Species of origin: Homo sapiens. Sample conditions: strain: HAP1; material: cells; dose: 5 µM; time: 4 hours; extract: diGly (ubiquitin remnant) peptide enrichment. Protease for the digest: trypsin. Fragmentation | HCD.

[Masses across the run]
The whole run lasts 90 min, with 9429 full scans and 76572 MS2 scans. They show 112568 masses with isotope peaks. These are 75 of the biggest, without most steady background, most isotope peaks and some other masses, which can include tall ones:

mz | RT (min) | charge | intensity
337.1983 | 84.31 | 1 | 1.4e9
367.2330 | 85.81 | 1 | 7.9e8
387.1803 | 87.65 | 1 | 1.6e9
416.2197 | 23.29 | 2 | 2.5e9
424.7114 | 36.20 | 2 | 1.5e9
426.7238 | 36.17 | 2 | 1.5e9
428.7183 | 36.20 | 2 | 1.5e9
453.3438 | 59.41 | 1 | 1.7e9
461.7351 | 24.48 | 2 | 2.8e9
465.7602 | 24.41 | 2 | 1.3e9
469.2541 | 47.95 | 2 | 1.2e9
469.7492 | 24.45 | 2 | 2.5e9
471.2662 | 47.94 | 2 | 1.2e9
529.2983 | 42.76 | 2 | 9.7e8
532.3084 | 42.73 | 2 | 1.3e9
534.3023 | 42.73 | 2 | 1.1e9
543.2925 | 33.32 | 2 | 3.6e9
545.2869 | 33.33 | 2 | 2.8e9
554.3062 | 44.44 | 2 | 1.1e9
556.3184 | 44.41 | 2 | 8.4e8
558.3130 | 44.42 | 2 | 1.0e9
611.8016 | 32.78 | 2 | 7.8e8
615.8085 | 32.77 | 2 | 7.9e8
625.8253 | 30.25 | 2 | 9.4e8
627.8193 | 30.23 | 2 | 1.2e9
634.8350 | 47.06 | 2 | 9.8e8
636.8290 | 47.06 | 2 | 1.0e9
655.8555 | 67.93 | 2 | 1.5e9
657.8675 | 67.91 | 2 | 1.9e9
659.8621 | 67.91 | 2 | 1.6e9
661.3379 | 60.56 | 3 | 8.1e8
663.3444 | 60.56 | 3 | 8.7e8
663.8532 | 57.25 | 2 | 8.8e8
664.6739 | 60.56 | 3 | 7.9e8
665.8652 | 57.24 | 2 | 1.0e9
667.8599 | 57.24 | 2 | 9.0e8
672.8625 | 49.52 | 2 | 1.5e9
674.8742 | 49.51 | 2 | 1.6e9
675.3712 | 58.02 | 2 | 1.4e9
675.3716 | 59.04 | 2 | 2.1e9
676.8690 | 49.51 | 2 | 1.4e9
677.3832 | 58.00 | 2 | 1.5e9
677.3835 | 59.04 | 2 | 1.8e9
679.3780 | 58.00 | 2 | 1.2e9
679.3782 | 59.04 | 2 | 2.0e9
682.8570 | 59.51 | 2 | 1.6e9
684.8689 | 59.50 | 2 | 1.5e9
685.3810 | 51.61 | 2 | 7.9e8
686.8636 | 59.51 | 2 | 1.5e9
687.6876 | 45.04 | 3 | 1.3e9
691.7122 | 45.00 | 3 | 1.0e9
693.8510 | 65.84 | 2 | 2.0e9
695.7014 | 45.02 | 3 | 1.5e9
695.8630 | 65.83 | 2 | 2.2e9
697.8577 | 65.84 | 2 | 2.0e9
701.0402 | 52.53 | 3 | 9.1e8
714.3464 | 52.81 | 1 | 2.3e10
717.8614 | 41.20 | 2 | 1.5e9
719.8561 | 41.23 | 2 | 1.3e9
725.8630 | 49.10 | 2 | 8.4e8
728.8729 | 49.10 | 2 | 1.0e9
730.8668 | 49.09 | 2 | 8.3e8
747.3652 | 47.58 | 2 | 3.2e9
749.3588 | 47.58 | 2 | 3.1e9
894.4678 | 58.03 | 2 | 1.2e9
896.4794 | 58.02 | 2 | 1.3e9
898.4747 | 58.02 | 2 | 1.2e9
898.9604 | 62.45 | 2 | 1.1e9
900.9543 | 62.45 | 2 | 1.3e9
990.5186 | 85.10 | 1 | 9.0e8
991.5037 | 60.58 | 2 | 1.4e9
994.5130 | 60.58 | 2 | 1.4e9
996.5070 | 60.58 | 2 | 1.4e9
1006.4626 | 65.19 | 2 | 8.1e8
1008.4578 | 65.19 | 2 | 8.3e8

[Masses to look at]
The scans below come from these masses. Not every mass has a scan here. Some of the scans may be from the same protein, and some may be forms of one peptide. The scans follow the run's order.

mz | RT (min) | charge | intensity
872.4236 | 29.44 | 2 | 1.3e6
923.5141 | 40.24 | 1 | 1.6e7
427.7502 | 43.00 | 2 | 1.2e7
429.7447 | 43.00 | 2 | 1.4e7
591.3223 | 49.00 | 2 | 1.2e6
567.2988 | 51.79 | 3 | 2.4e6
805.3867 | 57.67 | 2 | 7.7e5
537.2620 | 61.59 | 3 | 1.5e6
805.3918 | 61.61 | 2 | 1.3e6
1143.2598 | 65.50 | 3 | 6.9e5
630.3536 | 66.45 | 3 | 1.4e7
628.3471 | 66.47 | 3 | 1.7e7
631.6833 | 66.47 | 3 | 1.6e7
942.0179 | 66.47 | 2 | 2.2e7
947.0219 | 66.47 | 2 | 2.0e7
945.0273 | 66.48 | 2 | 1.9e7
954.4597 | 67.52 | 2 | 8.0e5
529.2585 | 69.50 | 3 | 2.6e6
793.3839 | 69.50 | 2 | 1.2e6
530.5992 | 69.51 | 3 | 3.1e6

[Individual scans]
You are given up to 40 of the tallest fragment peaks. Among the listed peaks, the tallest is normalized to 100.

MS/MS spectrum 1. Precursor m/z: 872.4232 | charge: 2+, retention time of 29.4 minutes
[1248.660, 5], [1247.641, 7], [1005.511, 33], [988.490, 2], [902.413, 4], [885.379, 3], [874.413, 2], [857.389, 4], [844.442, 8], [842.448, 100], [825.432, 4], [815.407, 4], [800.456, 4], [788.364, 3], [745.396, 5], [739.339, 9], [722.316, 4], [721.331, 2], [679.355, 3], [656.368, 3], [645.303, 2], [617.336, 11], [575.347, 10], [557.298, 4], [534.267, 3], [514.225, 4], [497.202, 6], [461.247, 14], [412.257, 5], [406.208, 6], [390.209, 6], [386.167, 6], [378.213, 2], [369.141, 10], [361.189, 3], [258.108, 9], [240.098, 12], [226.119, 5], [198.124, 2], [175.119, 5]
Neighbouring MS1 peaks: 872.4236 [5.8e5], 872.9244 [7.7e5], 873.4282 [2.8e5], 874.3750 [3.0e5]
Peak assignments:
175.119  y1
198.124  int(PQ-28)
226.119  int(PQ)
240.098  b2
258.108  int(QE)
369.141  b3
378.213  int(K(gg)Y-28)
386.167  int(QEQ)
390.209  y3
406.208  int(K(gg)Y)
461.247  y4
497.202  b4
534.267  int(QK(gg)Y)
617.336  y6
679.355  y11-18(2+)
721.331  b12(2+)
722.316  b5-17
739.339  b5
745.396  y7
842.448  y8
885.379  b6-17
988.490  y9-17
1005.511  y9
1247.641  y10
Candidate sequences: {"(pyro)-QQEQK(gg)YPQGVASQR": "near certain"}
Protein: Insulin-like growth factor 2 mRNA-binding protein 2 (IGF2BP2, Q9Y6M1)

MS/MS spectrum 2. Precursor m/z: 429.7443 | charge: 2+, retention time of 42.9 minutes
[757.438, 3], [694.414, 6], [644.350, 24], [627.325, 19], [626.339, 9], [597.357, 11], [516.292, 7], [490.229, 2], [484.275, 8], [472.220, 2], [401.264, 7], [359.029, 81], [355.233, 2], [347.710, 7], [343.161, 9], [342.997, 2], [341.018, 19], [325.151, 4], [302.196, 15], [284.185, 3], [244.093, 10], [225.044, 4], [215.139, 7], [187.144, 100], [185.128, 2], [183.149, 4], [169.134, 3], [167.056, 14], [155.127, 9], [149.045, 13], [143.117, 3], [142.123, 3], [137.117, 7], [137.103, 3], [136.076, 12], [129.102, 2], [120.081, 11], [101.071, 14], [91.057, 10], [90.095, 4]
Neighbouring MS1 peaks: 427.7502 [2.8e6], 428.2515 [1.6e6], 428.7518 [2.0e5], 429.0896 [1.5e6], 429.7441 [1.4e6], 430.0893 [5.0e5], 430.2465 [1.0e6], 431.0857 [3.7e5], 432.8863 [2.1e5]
Peak assignments:
101.071  immonium Q
120.081  immonium F
137.117  y1-18
155.127  y1
187.144  a2
215.139  b2
244.093  int(QD)
284.185  y2-18
302.196  y2
343.161  int(QDV)
401.264  y3
490.229  int(QDVF)
516.292  y4
626.339  y5-18
627.325  y5-17
644.350  y5
757.438  y6
Candidate sequences: {"TIQDVFK(+8)": "near certain"}
Protein: Germinal-center associated nuclear protein (MCM3AP, O60318)

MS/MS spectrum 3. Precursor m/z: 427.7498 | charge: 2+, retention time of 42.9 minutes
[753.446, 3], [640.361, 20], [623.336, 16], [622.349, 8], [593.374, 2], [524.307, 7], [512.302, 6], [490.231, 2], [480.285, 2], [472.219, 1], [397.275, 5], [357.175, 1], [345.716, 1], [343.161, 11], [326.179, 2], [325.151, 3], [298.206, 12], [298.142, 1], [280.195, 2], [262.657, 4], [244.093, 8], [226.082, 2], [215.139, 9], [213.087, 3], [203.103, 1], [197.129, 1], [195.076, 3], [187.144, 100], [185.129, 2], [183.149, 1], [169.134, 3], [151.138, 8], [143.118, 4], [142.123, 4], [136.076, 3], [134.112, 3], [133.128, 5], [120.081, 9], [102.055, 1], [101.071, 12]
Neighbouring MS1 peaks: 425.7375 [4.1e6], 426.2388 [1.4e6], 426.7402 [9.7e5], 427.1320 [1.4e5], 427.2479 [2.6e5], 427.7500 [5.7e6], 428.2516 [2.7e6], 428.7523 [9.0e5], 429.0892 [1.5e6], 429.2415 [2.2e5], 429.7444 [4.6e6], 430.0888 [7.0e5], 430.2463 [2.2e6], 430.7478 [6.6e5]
Relative to scan 2, this peptide measures about 3.99 Da lighter. The peaks in common include that scan's b2. Shifted by that mass: that scan's y1 to 151.138, y2 to 298.206, y3 to 397.275, y4 to 512.302, y5 to 640.361.
Peak assignments:
101.071  immonium Q
120.081  immonium F
133.128  y1-18
134.112  y1-17
151.138  y1
187.144  a2
197.129  b2-18
215.139  b2
244.093  int(QD)
280.195  y2-18
298.206  y2
343.161  int(QDV)
357.175  int(IQD)
397.275  y3
490.231  int(QDVF)
512.302  y4
622.349  y5-18
623.336  y5-17
640.361  y5
753.446  y6
Candidate sequences: {"TIQDVFK(+4)": "near certain"}
Protein: Germinal-center associated nuclear protein (MCM3AP, O60318)

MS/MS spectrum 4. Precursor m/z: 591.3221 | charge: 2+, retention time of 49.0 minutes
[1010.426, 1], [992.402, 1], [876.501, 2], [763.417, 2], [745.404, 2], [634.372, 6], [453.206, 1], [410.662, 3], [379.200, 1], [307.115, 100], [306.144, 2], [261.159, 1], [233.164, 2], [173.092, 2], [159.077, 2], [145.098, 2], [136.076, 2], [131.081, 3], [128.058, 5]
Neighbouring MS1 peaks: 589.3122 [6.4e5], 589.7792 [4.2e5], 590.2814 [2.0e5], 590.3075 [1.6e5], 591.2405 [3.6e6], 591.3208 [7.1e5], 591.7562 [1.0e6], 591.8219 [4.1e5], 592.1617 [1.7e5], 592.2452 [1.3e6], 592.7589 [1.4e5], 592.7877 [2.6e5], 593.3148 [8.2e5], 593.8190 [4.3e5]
Peak assignments:
131.081  a2
159.077  b2
306.144  b3
634.372  y6
745.404  y7-18
763.417  y7
876.501  y8
Candidate sequences: {"SAFLEPEGLSK(+4)": "very likely"}
Protein: Germinal-center associated nuclear protein (MCM3AP, O60318)

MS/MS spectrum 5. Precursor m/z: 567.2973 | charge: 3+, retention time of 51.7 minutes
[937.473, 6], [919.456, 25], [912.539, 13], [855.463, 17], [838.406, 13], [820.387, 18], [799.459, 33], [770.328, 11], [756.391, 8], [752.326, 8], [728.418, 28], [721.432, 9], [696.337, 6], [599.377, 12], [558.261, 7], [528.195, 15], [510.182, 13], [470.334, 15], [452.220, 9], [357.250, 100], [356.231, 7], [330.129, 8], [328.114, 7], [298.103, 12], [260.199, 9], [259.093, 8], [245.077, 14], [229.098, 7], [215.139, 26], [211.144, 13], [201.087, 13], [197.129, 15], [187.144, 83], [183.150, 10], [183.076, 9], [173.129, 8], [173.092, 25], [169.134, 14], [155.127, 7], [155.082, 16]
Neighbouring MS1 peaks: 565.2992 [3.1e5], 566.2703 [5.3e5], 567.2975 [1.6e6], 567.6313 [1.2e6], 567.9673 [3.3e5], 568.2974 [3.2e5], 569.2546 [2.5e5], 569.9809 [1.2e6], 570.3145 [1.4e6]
Peak assignments:
173.092  a2
183.076  b2-18
183.150  int(IP-28)
201.087  b2
211.144  int(IP)
245.077  int(DE)
259.093  int(EE)
260.199  y2
298.103  b3-18
330.129  int(AEE)
356.231  int(K(gg)L)
357.250  y3
470.334  y4
528.195  b5-18
599.377  y5
728.418  y6
770.328  b6-18
799.459  y7
912.539  y8
Candidate sequences: {"EADETK(gg)LAEEIPLK": "near certain"}
Protein: Insulin-like growth factor 2 mRNA-binding protein 2 (IGF2BP2, Q9Y6M1)

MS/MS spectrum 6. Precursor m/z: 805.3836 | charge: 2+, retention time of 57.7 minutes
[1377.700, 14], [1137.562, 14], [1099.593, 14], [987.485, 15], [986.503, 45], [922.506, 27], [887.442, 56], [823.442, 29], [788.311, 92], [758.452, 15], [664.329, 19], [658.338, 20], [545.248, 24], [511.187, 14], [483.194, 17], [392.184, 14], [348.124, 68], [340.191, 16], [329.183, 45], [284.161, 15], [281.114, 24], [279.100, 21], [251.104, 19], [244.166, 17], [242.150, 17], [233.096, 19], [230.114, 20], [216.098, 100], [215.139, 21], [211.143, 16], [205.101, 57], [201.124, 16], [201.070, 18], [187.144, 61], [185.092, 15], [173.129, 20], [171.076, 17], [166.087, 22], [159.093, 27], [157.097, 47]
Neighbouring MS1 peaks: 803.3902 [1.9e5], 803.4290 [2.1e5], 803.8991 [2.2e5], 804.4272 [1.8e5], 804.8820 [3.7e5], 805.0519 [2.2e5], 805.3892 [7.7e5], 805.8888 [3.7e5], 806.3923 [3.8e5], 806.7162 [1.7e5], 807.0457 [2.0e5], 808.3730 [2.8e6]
Peak assignments:
205.101  a2
233.096  b2
329.183  int(VTQ)
348.124  b3
392.184  int(DYL)
483.194  a4
511.187  b4
545.248  y4
658.338  y5
823.442  y7-64
887.442  y7
922.506  y8-64
986.503  y8
1099.593  y9
Candidate sequences: {"TMDYLVTQIM(ox)DQK(+8)": "very likely"}
Protein: Germinal-center associated nuclear protein (MCM3AP, O60318)

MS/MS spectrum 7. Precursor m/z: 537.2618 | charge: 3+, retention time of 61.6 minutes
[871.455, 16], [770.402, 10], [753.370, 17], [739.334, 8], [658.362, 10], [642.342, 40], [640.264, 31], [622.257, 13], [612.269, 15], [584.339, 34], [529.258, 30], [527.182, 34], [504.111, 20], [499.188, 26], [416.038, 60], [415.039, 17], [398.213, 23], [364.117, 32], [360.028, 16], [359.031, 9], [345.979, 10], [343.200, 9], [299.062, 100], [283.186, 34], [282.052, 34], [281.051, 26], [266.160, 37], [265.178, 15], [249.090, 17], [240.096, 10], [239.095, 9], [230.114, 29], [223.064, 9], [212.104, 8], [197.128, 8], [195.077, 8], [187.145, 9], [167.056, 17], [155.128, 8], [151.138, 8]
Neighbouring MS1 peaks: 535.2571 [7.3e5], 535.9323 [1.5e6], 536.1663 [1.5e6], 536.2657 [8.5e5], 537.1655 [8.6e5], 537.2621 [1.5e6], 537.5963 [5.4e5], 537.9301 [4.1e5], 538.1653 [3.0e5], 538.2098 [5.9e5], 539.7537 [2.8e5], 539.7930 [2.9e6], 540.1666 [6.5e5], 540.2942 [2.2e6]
Peak assignments:
155.128  y1
212.104  int(TQ-18)
230.114  int(TQ)
249.090  b2
265.178  y2-18
266.160  y2-17
283.186  y2
343.200  int(TQI)
364.117  b3
398.213  y3
499.188  a4
527.182  b4
529.258  y4
612.269  a5
622.257  b5-18
640.264  b5
642.342  y5
739.334  b6
753.370  y6-17
770.402  y6
871.455  y7
Candidate sequences: {"TM(ox)DYLVTQIMDQK(+8)": "near certain"}
Protein: Germinal-center associated nuclear protein (MCM3AP, O60318)

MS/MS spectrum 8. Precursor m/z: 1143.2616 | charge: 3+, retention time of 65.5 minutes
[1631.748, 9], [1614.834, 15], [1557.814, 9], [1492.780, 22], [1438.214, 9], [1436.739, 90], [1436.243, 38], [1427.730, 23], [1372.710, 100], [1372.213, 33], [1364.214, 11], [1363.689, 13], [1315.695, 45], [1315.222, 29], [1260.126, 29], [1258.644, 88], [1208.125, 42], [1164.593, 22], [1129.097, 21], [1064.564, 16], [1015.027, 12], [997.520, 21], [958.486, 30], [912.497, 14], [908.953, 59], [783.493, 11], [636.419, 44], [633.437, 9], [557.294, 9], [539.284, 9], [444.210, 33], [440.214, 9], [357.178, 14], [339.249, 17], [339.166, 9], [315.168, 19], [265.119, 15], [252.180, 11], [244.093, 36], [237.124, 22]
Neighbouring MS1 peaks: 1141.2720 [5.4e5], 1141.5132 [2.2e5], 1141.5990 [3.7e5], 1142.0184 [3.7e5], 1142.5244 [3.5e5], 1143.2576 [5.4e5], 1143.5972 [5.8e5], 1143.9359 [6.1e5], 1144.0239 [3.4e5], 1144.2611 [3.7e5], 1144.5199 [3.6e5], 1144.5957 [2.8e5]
Peak assignments:
244.093  int(NE)
315.168  b3
339.166  int(NEL-18)
357.178  int(NEL)
444.210  b4
539.284  b5-18
557.294  b5
908.953  y15(2+)
958.486  y16(2+)
997.520  y8
1015.027  y17(2+)
1064.564  y18(2+)
1129.097  y19(2+)
1164.593  y20(2+)
1208.125  y21(2+)
1258.644  y22(2+)
1363.689  y24-17(2+)
1372.213  y24(2+)
1372.710  y24(2+) M+1
1427.730  y25-17(2+)
1436.243  y25(2+)
1436.739  y25(2+) M+1
1492.780  y26(2+)
Candidate sequences: {"TVNELQNLTSAEVIVPR(+10)DQTPDENEEVIVR(+10)": "very likely"}
Protein: Insulin-like growth factor 2 mRNA-binding protein 2 (IGF2BP2, Q9Y6M1)

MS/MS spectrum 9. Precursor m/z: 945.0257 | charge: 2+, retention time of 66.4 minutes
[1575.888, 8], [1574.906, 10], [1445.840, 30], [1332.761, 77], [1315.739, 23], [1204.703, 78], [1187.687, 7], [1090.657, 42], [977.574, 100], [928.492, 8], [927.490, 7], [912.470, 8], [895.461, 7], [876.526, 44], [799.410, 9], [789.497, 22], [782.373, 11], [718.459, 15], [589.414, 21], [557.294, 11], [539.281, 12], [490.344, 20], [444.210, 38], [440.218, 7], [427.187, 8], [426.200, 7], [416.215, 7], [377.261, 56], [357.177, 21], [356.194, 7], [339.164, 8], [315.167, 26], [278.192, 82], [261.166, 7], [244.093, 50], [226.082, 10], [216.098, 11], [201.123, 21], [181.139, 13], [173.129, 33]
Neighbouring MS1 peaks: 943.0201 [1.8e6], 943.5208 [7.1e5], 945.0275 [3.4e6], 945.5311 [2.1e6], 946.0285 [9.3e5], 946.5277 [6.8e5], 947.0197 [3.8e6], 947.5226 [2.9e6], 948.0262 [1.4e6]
Relative to scan 8, this peptide measures about 1538.73 Da lighter. Recurring here: that scan's b3, b4 and b5.
Peak assignments:
173.129  a2
181.139  y1
201.123  b2
216.098  int(NE-28)
226.082  int(NE-18)
244.093  int(NE)
261.166  y2-17
278.192  y2
315.167  b3
356.194  int(LQN)
357.177  int(NEL)
377.261  y3
416.215  a4
426.200  b4-18
427.187  b4-17
444.210  b4
490.344  y4
539.281  b5-18
557.294  b5
589.414  y5
718.459  y6
782.373  b7-17
789.497  y7
876.526  y8
895.461  b8-17
977.574  y9
1090.657  y10
1204.703  y11
1315.739  y12-17
1332.761  y12
1445.840  y13
Candidate sequences: {"TVNELQNLTSAEVIVPR(+6)": "near certain"}
Protein: Insulin-like growth factor 2 mRNA-binding protein 2 (IGF2BP2, Q9Y6M1)

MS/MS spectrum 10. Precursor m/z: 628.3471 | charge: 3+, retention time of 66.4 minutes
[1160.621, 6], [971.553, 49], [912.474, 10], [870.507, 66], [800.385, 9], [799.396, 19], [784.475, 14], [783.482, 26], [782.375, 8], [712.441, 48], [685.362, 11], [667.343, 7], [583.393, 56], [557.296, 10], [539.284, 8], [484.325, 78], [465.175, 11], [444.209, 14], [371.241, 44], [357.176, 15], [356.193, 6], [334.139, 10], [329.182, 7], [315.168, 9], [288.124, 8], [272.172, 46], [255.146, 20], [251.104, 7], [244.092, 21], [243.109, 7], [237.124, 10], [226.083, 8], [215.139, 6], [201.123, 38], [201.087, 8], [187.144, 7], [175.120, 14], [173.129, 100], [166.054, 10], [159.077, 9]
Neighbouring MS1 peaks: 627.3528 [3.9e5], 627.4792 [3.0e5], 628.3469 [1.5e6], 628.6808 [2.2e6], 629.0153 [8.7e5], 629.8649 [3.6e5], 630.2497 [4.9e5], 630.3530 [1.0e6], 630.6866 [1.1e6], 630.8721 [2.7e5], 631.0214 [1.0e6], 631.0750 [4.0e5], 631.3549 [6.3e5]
Against scan 9, the neutral mass is about 6.02 Da lighter. Recurring here: that scan's b2, b3, b4 and b5. Moved by the same mass: scan 9's y1 to 175.120, y2 to 272.172, y3 to 371.241, y4 to 484.325, y5 to 583.393.
Peak assignments:
159.077  int(SA)
173.129  a2
175.120  y1
187.144  int(LT-28)
201.087  int(AE)
201.123  b2
215.139  int(LT)
226.083  int(NE-18)
243.109  int(QN)
244.092  int(NE)
255.146  y2-17
272.172  y2
315.168  b3
329.182  int(NLT)
356.193  int(LQN)
357.176  int(NEL)
371.241  y3
444.209  b4
484.325  y4
539.284  b5-18
557.296  b5
583.393  y5
667.343  b6-18
712.441  y6
782.375  b7-17
783.482  y7
799.396  b7
870.507  y8
912.474  b8
971.553  y9
Candidate sequences: {"TVNELQNLTSAEVIVPR": "near certain"}
Protein: Insulin-like growth factor 2 mRNA-binding protein 2 (IGF2BP2, Q9Y6M1)

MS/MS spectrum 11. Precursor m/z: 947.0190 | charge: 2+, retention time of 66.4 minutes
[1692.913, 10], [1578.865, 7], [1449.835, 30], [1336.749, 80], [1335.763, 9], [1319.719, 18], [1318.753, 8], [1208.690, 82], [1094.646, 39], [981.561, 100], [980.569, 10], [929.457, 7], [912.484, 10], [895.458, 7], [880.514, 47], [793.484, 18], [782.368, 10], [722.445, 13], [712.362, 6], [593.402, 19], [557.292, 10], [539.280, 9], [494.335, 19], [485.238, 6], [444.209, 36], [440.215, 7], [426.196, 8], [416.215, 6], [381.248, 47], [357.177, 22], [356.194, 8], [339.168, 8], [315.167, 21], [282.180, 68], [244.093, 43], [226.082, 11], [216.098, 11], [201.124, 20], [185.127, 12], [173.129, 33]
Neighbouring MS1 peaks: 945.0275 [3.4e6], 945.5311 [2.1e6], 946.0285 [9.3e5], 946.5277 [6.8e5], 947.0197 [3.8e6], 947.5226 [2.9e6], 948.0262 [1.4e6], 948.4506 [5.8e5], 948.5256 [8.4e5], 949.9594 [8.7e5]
Relative to scan 10, the neutral mass is about 10.00 Da heavier. Recurring here: scan 10's b2, b3, b4, b5 and b8. Shifted by that mass: that scan's y1 to 185.127, y2 to 282.180, y3 to 381.248, y4 to 494.335, y5 to 593.402.
Peak assignments:
173.129  a2
185.127  y1
201.124  b2
216.098  int(NE-28)
226.082  int(NE-18)
244.093  int(NE)
282.180  y2
315.167  b3
339.168  int(NEL-18)
356.194  int(LQN)
357.177  int(NEL)
381.248  y3
416.215  a4
426.196  b4-18
444.209  b4
485.238  int(NELQ)
494.335  y4
539.280  b5-18
557.292  b5
593.402  y5
722.445  y6
782.368  b7-17
793.484  y7
880.514  y8
895.458  b8-17
912.484  b8
981.561  y9
1094.646  y10
1208.690  y11
1319.719  y12-17
1336.749  y12
1449.835  y13
1578.865  y14
1692.913  y15
Candidate sequences: {"TVNELQNLTSAEVIVPR(+10)": "near certain"}
Protein: Insulin-like growth factor 2 mRNA-binding protein 2 (IGF2BP2, Q9Y6M1)

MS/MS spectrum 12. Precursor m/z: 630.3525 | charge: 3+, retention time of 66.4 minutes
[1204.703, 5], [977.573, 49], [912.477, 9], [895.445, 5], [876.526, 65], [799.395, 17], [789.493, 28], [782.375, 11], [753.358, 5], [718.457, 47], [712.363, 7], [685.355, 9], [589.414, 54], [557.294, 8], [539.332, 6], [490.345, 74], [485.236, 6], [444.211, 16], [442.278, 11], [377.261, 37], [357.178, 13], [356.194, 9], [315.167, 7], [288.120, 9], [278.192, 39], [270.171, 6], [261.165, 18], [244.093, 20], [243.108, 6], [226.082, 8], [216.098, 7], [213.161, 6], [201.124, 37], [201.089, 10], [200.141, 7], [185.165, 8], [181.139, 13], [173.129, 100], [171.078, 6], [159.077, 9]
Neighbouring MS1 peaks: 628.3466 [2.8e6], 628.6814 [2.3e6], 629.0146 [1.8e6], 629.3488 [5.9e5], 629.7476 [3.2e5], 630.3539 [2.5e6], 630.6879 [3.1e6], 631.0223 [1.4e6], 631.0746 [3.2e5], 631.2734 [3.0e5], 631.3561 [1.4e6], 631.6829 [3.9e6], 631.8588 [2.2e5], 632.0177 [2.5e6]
Same neutral mass as scan 9, in a different charge state and at about the same time. Shared peaks include that scan's y3, y4, y5, y6, y7, y8, y9 and y11.
Peak assignments:
159.077  int(SA)
173.129  a2
181.139  y1
185.165  int(VI-28)
201.089  int(AE)
201.124  b2
213.161  int(VI)
216.098  int(NE-28)
226.082  int(NE-18)
243.108  int(QN)
244.093  int(NE)
261.165  y2-17
278.192  y2
288.120  int(SAE)
315.167  b3
356.194  int(LQN)
357.178  int(NEL)
377.261  y3
444.211  b4
485.236  int(NELQ)
490.345  y4
557.294  b5
589.414  y5
685.355  b6
718.457  y6
782.375  b7-17
789.493  y7
799.395  b7
876.526  y8
912.477  b8
977.573  y9
1204.703  y11
Candidate sequences: {"TVNELQNLTSAEVIVPR(+6)": "near certain"}
Protein: Insulin-like growth factor 2 mRNA-binding protein 2 (IGF2BP2, Q9Y6M1)

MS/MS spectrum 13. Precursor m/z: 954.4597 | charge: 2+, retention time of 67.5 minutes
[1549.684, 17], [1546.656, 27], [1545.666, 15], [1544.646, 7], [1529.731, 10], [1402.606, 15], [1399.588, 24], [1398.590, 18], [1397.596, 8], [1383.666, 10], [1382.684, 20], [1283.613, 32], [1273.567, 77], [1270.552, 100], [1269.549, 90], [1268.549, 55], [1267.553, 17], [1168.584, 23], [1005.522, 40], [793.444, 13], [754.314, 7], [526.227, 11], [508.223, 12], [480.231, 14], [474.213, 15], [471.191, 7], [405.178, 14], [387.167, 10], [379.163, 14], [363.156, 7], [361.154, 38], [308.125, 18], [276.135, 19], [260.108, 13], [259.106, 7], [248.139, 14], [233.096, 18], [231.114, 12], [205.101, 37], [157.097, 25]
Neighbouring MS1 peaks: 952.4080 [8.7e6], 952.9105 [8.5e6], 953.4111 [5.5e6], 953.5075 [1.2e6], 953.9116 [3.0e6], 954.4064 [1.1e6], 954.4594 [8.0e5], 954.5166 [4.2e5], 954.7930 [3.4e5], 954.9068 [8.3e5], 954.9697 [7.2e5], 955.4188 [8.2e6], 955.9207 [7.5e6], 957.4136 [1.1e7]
Peak assignments:
308.125  b3
361.154  b4-18
379.163  b4
508.223  b5-18
526.227  b5
793.444  y6
1005.522  y8
1168.584  y9
1283.613  y10
1382.684  y11
Candidate sequences: {"SGYAFVDYPDQNWAIR(+6)": "very likely"}
Protein: Insulin-like growth factor 2 mRNA-binding protein 2 (IGF2BP2, Q9Y6M1)

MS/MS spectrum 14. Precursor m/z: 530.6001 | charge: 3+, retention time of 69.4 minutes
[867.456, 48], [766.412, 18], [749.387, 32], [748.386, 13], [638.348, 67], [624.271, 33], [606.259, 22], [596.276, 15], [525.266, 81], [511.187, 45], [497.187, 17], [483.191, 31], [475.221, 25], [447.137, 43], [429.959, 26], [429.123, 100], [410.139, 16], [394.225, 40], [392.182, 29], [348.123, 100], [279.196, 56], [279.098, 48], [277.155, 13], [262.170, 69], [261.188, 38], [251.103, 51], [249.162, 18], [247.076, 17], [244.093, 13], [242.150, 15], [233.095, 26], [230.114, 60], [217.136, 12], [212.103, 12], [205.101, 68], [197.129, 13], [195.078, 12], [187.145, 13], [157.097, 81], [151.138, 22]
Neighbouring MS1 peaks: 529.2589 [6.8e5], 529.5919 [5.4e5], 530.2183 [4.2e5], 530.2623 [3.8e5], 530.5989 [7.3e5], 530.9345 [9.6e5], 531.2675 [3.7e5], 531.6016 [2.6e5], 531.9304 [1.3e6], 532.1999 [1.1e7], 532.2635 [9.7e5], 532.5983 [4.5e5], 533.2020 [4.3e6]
Compared with scan 6, the neutral mass is about 19.97 Da lighter. Shared peaks include that scan's b2, b3 and b4. Moved by the same mass: scan 6's y4 to 525.266, y7 to 867.456.
Peak assignments:
151.138  y1
205.101  a2
212.103  int(TQ-18)
230.114  int(TQ)
233.095  b2
242.150  int(QI)
244.093  int(DQ)
247.076  int(MD)
249.162  int(YL-28)
251.103  int(DY-28)
261.188  y2-18
262.170  y2-17
277.155  int(YL)
279.098  int(DY)
279.196  y2
348.123  b3
392.182  int(DYL)
394.225  y3
410.139  int(MDY)
483.191  a4
511.187  b4
525.266  y4
596.276  a5
606.259  b5-18
624.271  b5
638.348  y5
749.387  y6-17
766.412  y6
867.456  y7
Candidate sequences: {"TMDYLVTQIMDQK(+4)": "near certain"}
Protein: Germinal-center associated nuclear protein (MCM3AP, O60318)

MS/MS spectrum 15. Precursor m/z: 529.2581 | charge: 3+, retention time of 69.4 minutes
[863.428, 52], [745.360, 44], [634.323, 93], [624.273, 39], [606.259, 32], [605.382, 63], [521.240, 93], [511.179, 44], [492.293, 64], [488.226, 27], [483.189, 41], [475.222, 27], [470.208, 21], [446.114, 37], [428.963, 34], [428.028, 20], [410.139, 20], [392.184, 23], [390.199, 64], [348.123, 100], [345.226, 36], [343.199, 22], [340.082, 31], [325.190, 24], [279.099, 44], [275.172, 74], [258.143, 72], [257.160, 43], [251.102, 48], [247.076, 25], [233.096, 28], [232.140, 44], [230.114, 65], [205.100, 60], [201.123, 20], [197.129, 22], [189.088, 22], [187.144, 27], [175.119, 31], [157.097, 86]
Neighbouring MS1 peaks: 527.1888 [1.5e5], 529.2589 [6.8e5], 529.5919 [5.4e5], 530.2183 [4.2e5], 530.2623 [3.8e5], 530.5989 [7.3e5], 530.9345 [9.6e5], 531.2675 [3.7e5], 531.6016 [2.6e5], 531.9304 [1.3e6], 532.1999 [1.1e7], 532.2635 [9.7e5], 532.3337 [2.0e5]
Against scan 14, the neutral mass is about 4.03 Da lighter. The peaks in common include that scan's b2, b3 and b5. Moved by the same mass: scan 14's y2 to 275.172, y3 to 390.199, y4 to 521.240, y5 to 634.323, y7 to 863.428.
Peak assignments:
201.123  int(VT)
205.100  a2
230.114  int(TQ)
233.096  b2
247.076  int(MD)
251.102  int(DY-28)
257.160  y2-18
258.143  y2-17
275.172  y2
279.099  int(DY)
325.190  int(TQI-18)
343.199  int(TQI)
348.123  b3
390.199  y3
392.184  int(DYL)
410.139  int(MDY)
521.240  y4
606.259  b5-18
624.273  b5
634.323  y5
745.360  y6-17
863.428  y7
Candidate sequences: {"TMDYLVTQIMDQK": "near certain"}
Protein: Germinal-center associated nuclear protein (MCM3AP, O60318)

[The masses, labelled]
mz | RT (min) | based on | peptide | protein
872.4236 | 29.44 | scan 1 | (pyro)-QQEQK(gg)YPQGVASQR | IGF2BP2
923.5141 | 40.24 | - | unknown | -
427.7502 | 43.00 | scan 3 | TIQDVFK(+4) | MCM3AP
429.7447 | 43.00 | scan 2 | TIQDVFK(+8) | MCM3AP
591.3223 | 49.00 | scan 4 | SAFLEPEGLSK(+4) | MCM3AP
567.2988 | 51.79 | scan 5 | EADETK(gg)LAEEIPLK | IGF2BP2
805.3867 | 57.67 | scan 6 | TMDYLVTQIM(ox)DQK(+8) | MCM3AP
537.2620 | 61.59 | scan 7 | TM(ox)DYLVTQIMDQK(+8) | MCM3AP
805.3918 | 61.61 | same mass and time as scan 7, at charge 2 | TM(ox)DYLVTQIMDQK(+8) | MCM3AP
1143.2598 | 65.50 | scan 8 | TVNELQNLTSAEVIVPR(+10)DQTPDENEEVIVR(+10) | IGF2BP2
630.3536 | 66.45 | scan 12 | TVNELQNLTSAEVIVPR(+6) | IGF2BP2
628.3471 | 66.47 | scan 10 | TVNELQNLTSAEVIVPR | IGF2BP2
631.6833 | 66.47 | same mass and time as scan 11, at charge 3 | TVNELQNLTSAEVIVPR(+10) | IGF2BP2
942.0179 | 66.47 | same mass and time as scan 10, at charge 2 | TVNELQNLTSAEVIVPR | IGF2BP2
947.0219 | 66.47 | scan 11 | TVNELQNLTSAEVIVPR(+10) | IGF2BP2
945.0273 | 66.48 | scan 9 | TVNELQNLTSAEVIVPR(+6) | IGF2BP2
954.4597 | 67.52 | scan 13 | SGYAFVDYPDQNWAIR(+6) | IGF2BP2
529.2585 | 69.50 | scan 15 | TMDYLVTQIMDQK | MCM3AP
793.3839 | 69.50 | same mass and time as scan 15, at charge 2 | TMDYLVTQIMDQK | MCM3AP
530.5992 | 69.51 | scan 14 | TMDYLVTQIMDQK(+4) | MCM3AP

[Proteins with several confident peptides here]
- Scans 1, 5, 8, 9, 10, 11, 12 and 13: 5 peptides of Insulin-like growth factor 2 mRNA-binding protein 2 (IGF2BP2, Q9Y6M1). These scans cover residues 38-53, 265-278, 531-560 and 584-597 of its 599 residues.
- Scans 2, 3, 4, 6, 7, 14 and 15: 3 peptides of Germinal-center associated nuclear protein (MCM3AP, O60318). These scans cover residues 341-347, 700-712 and 937-947 of its 1980 residues.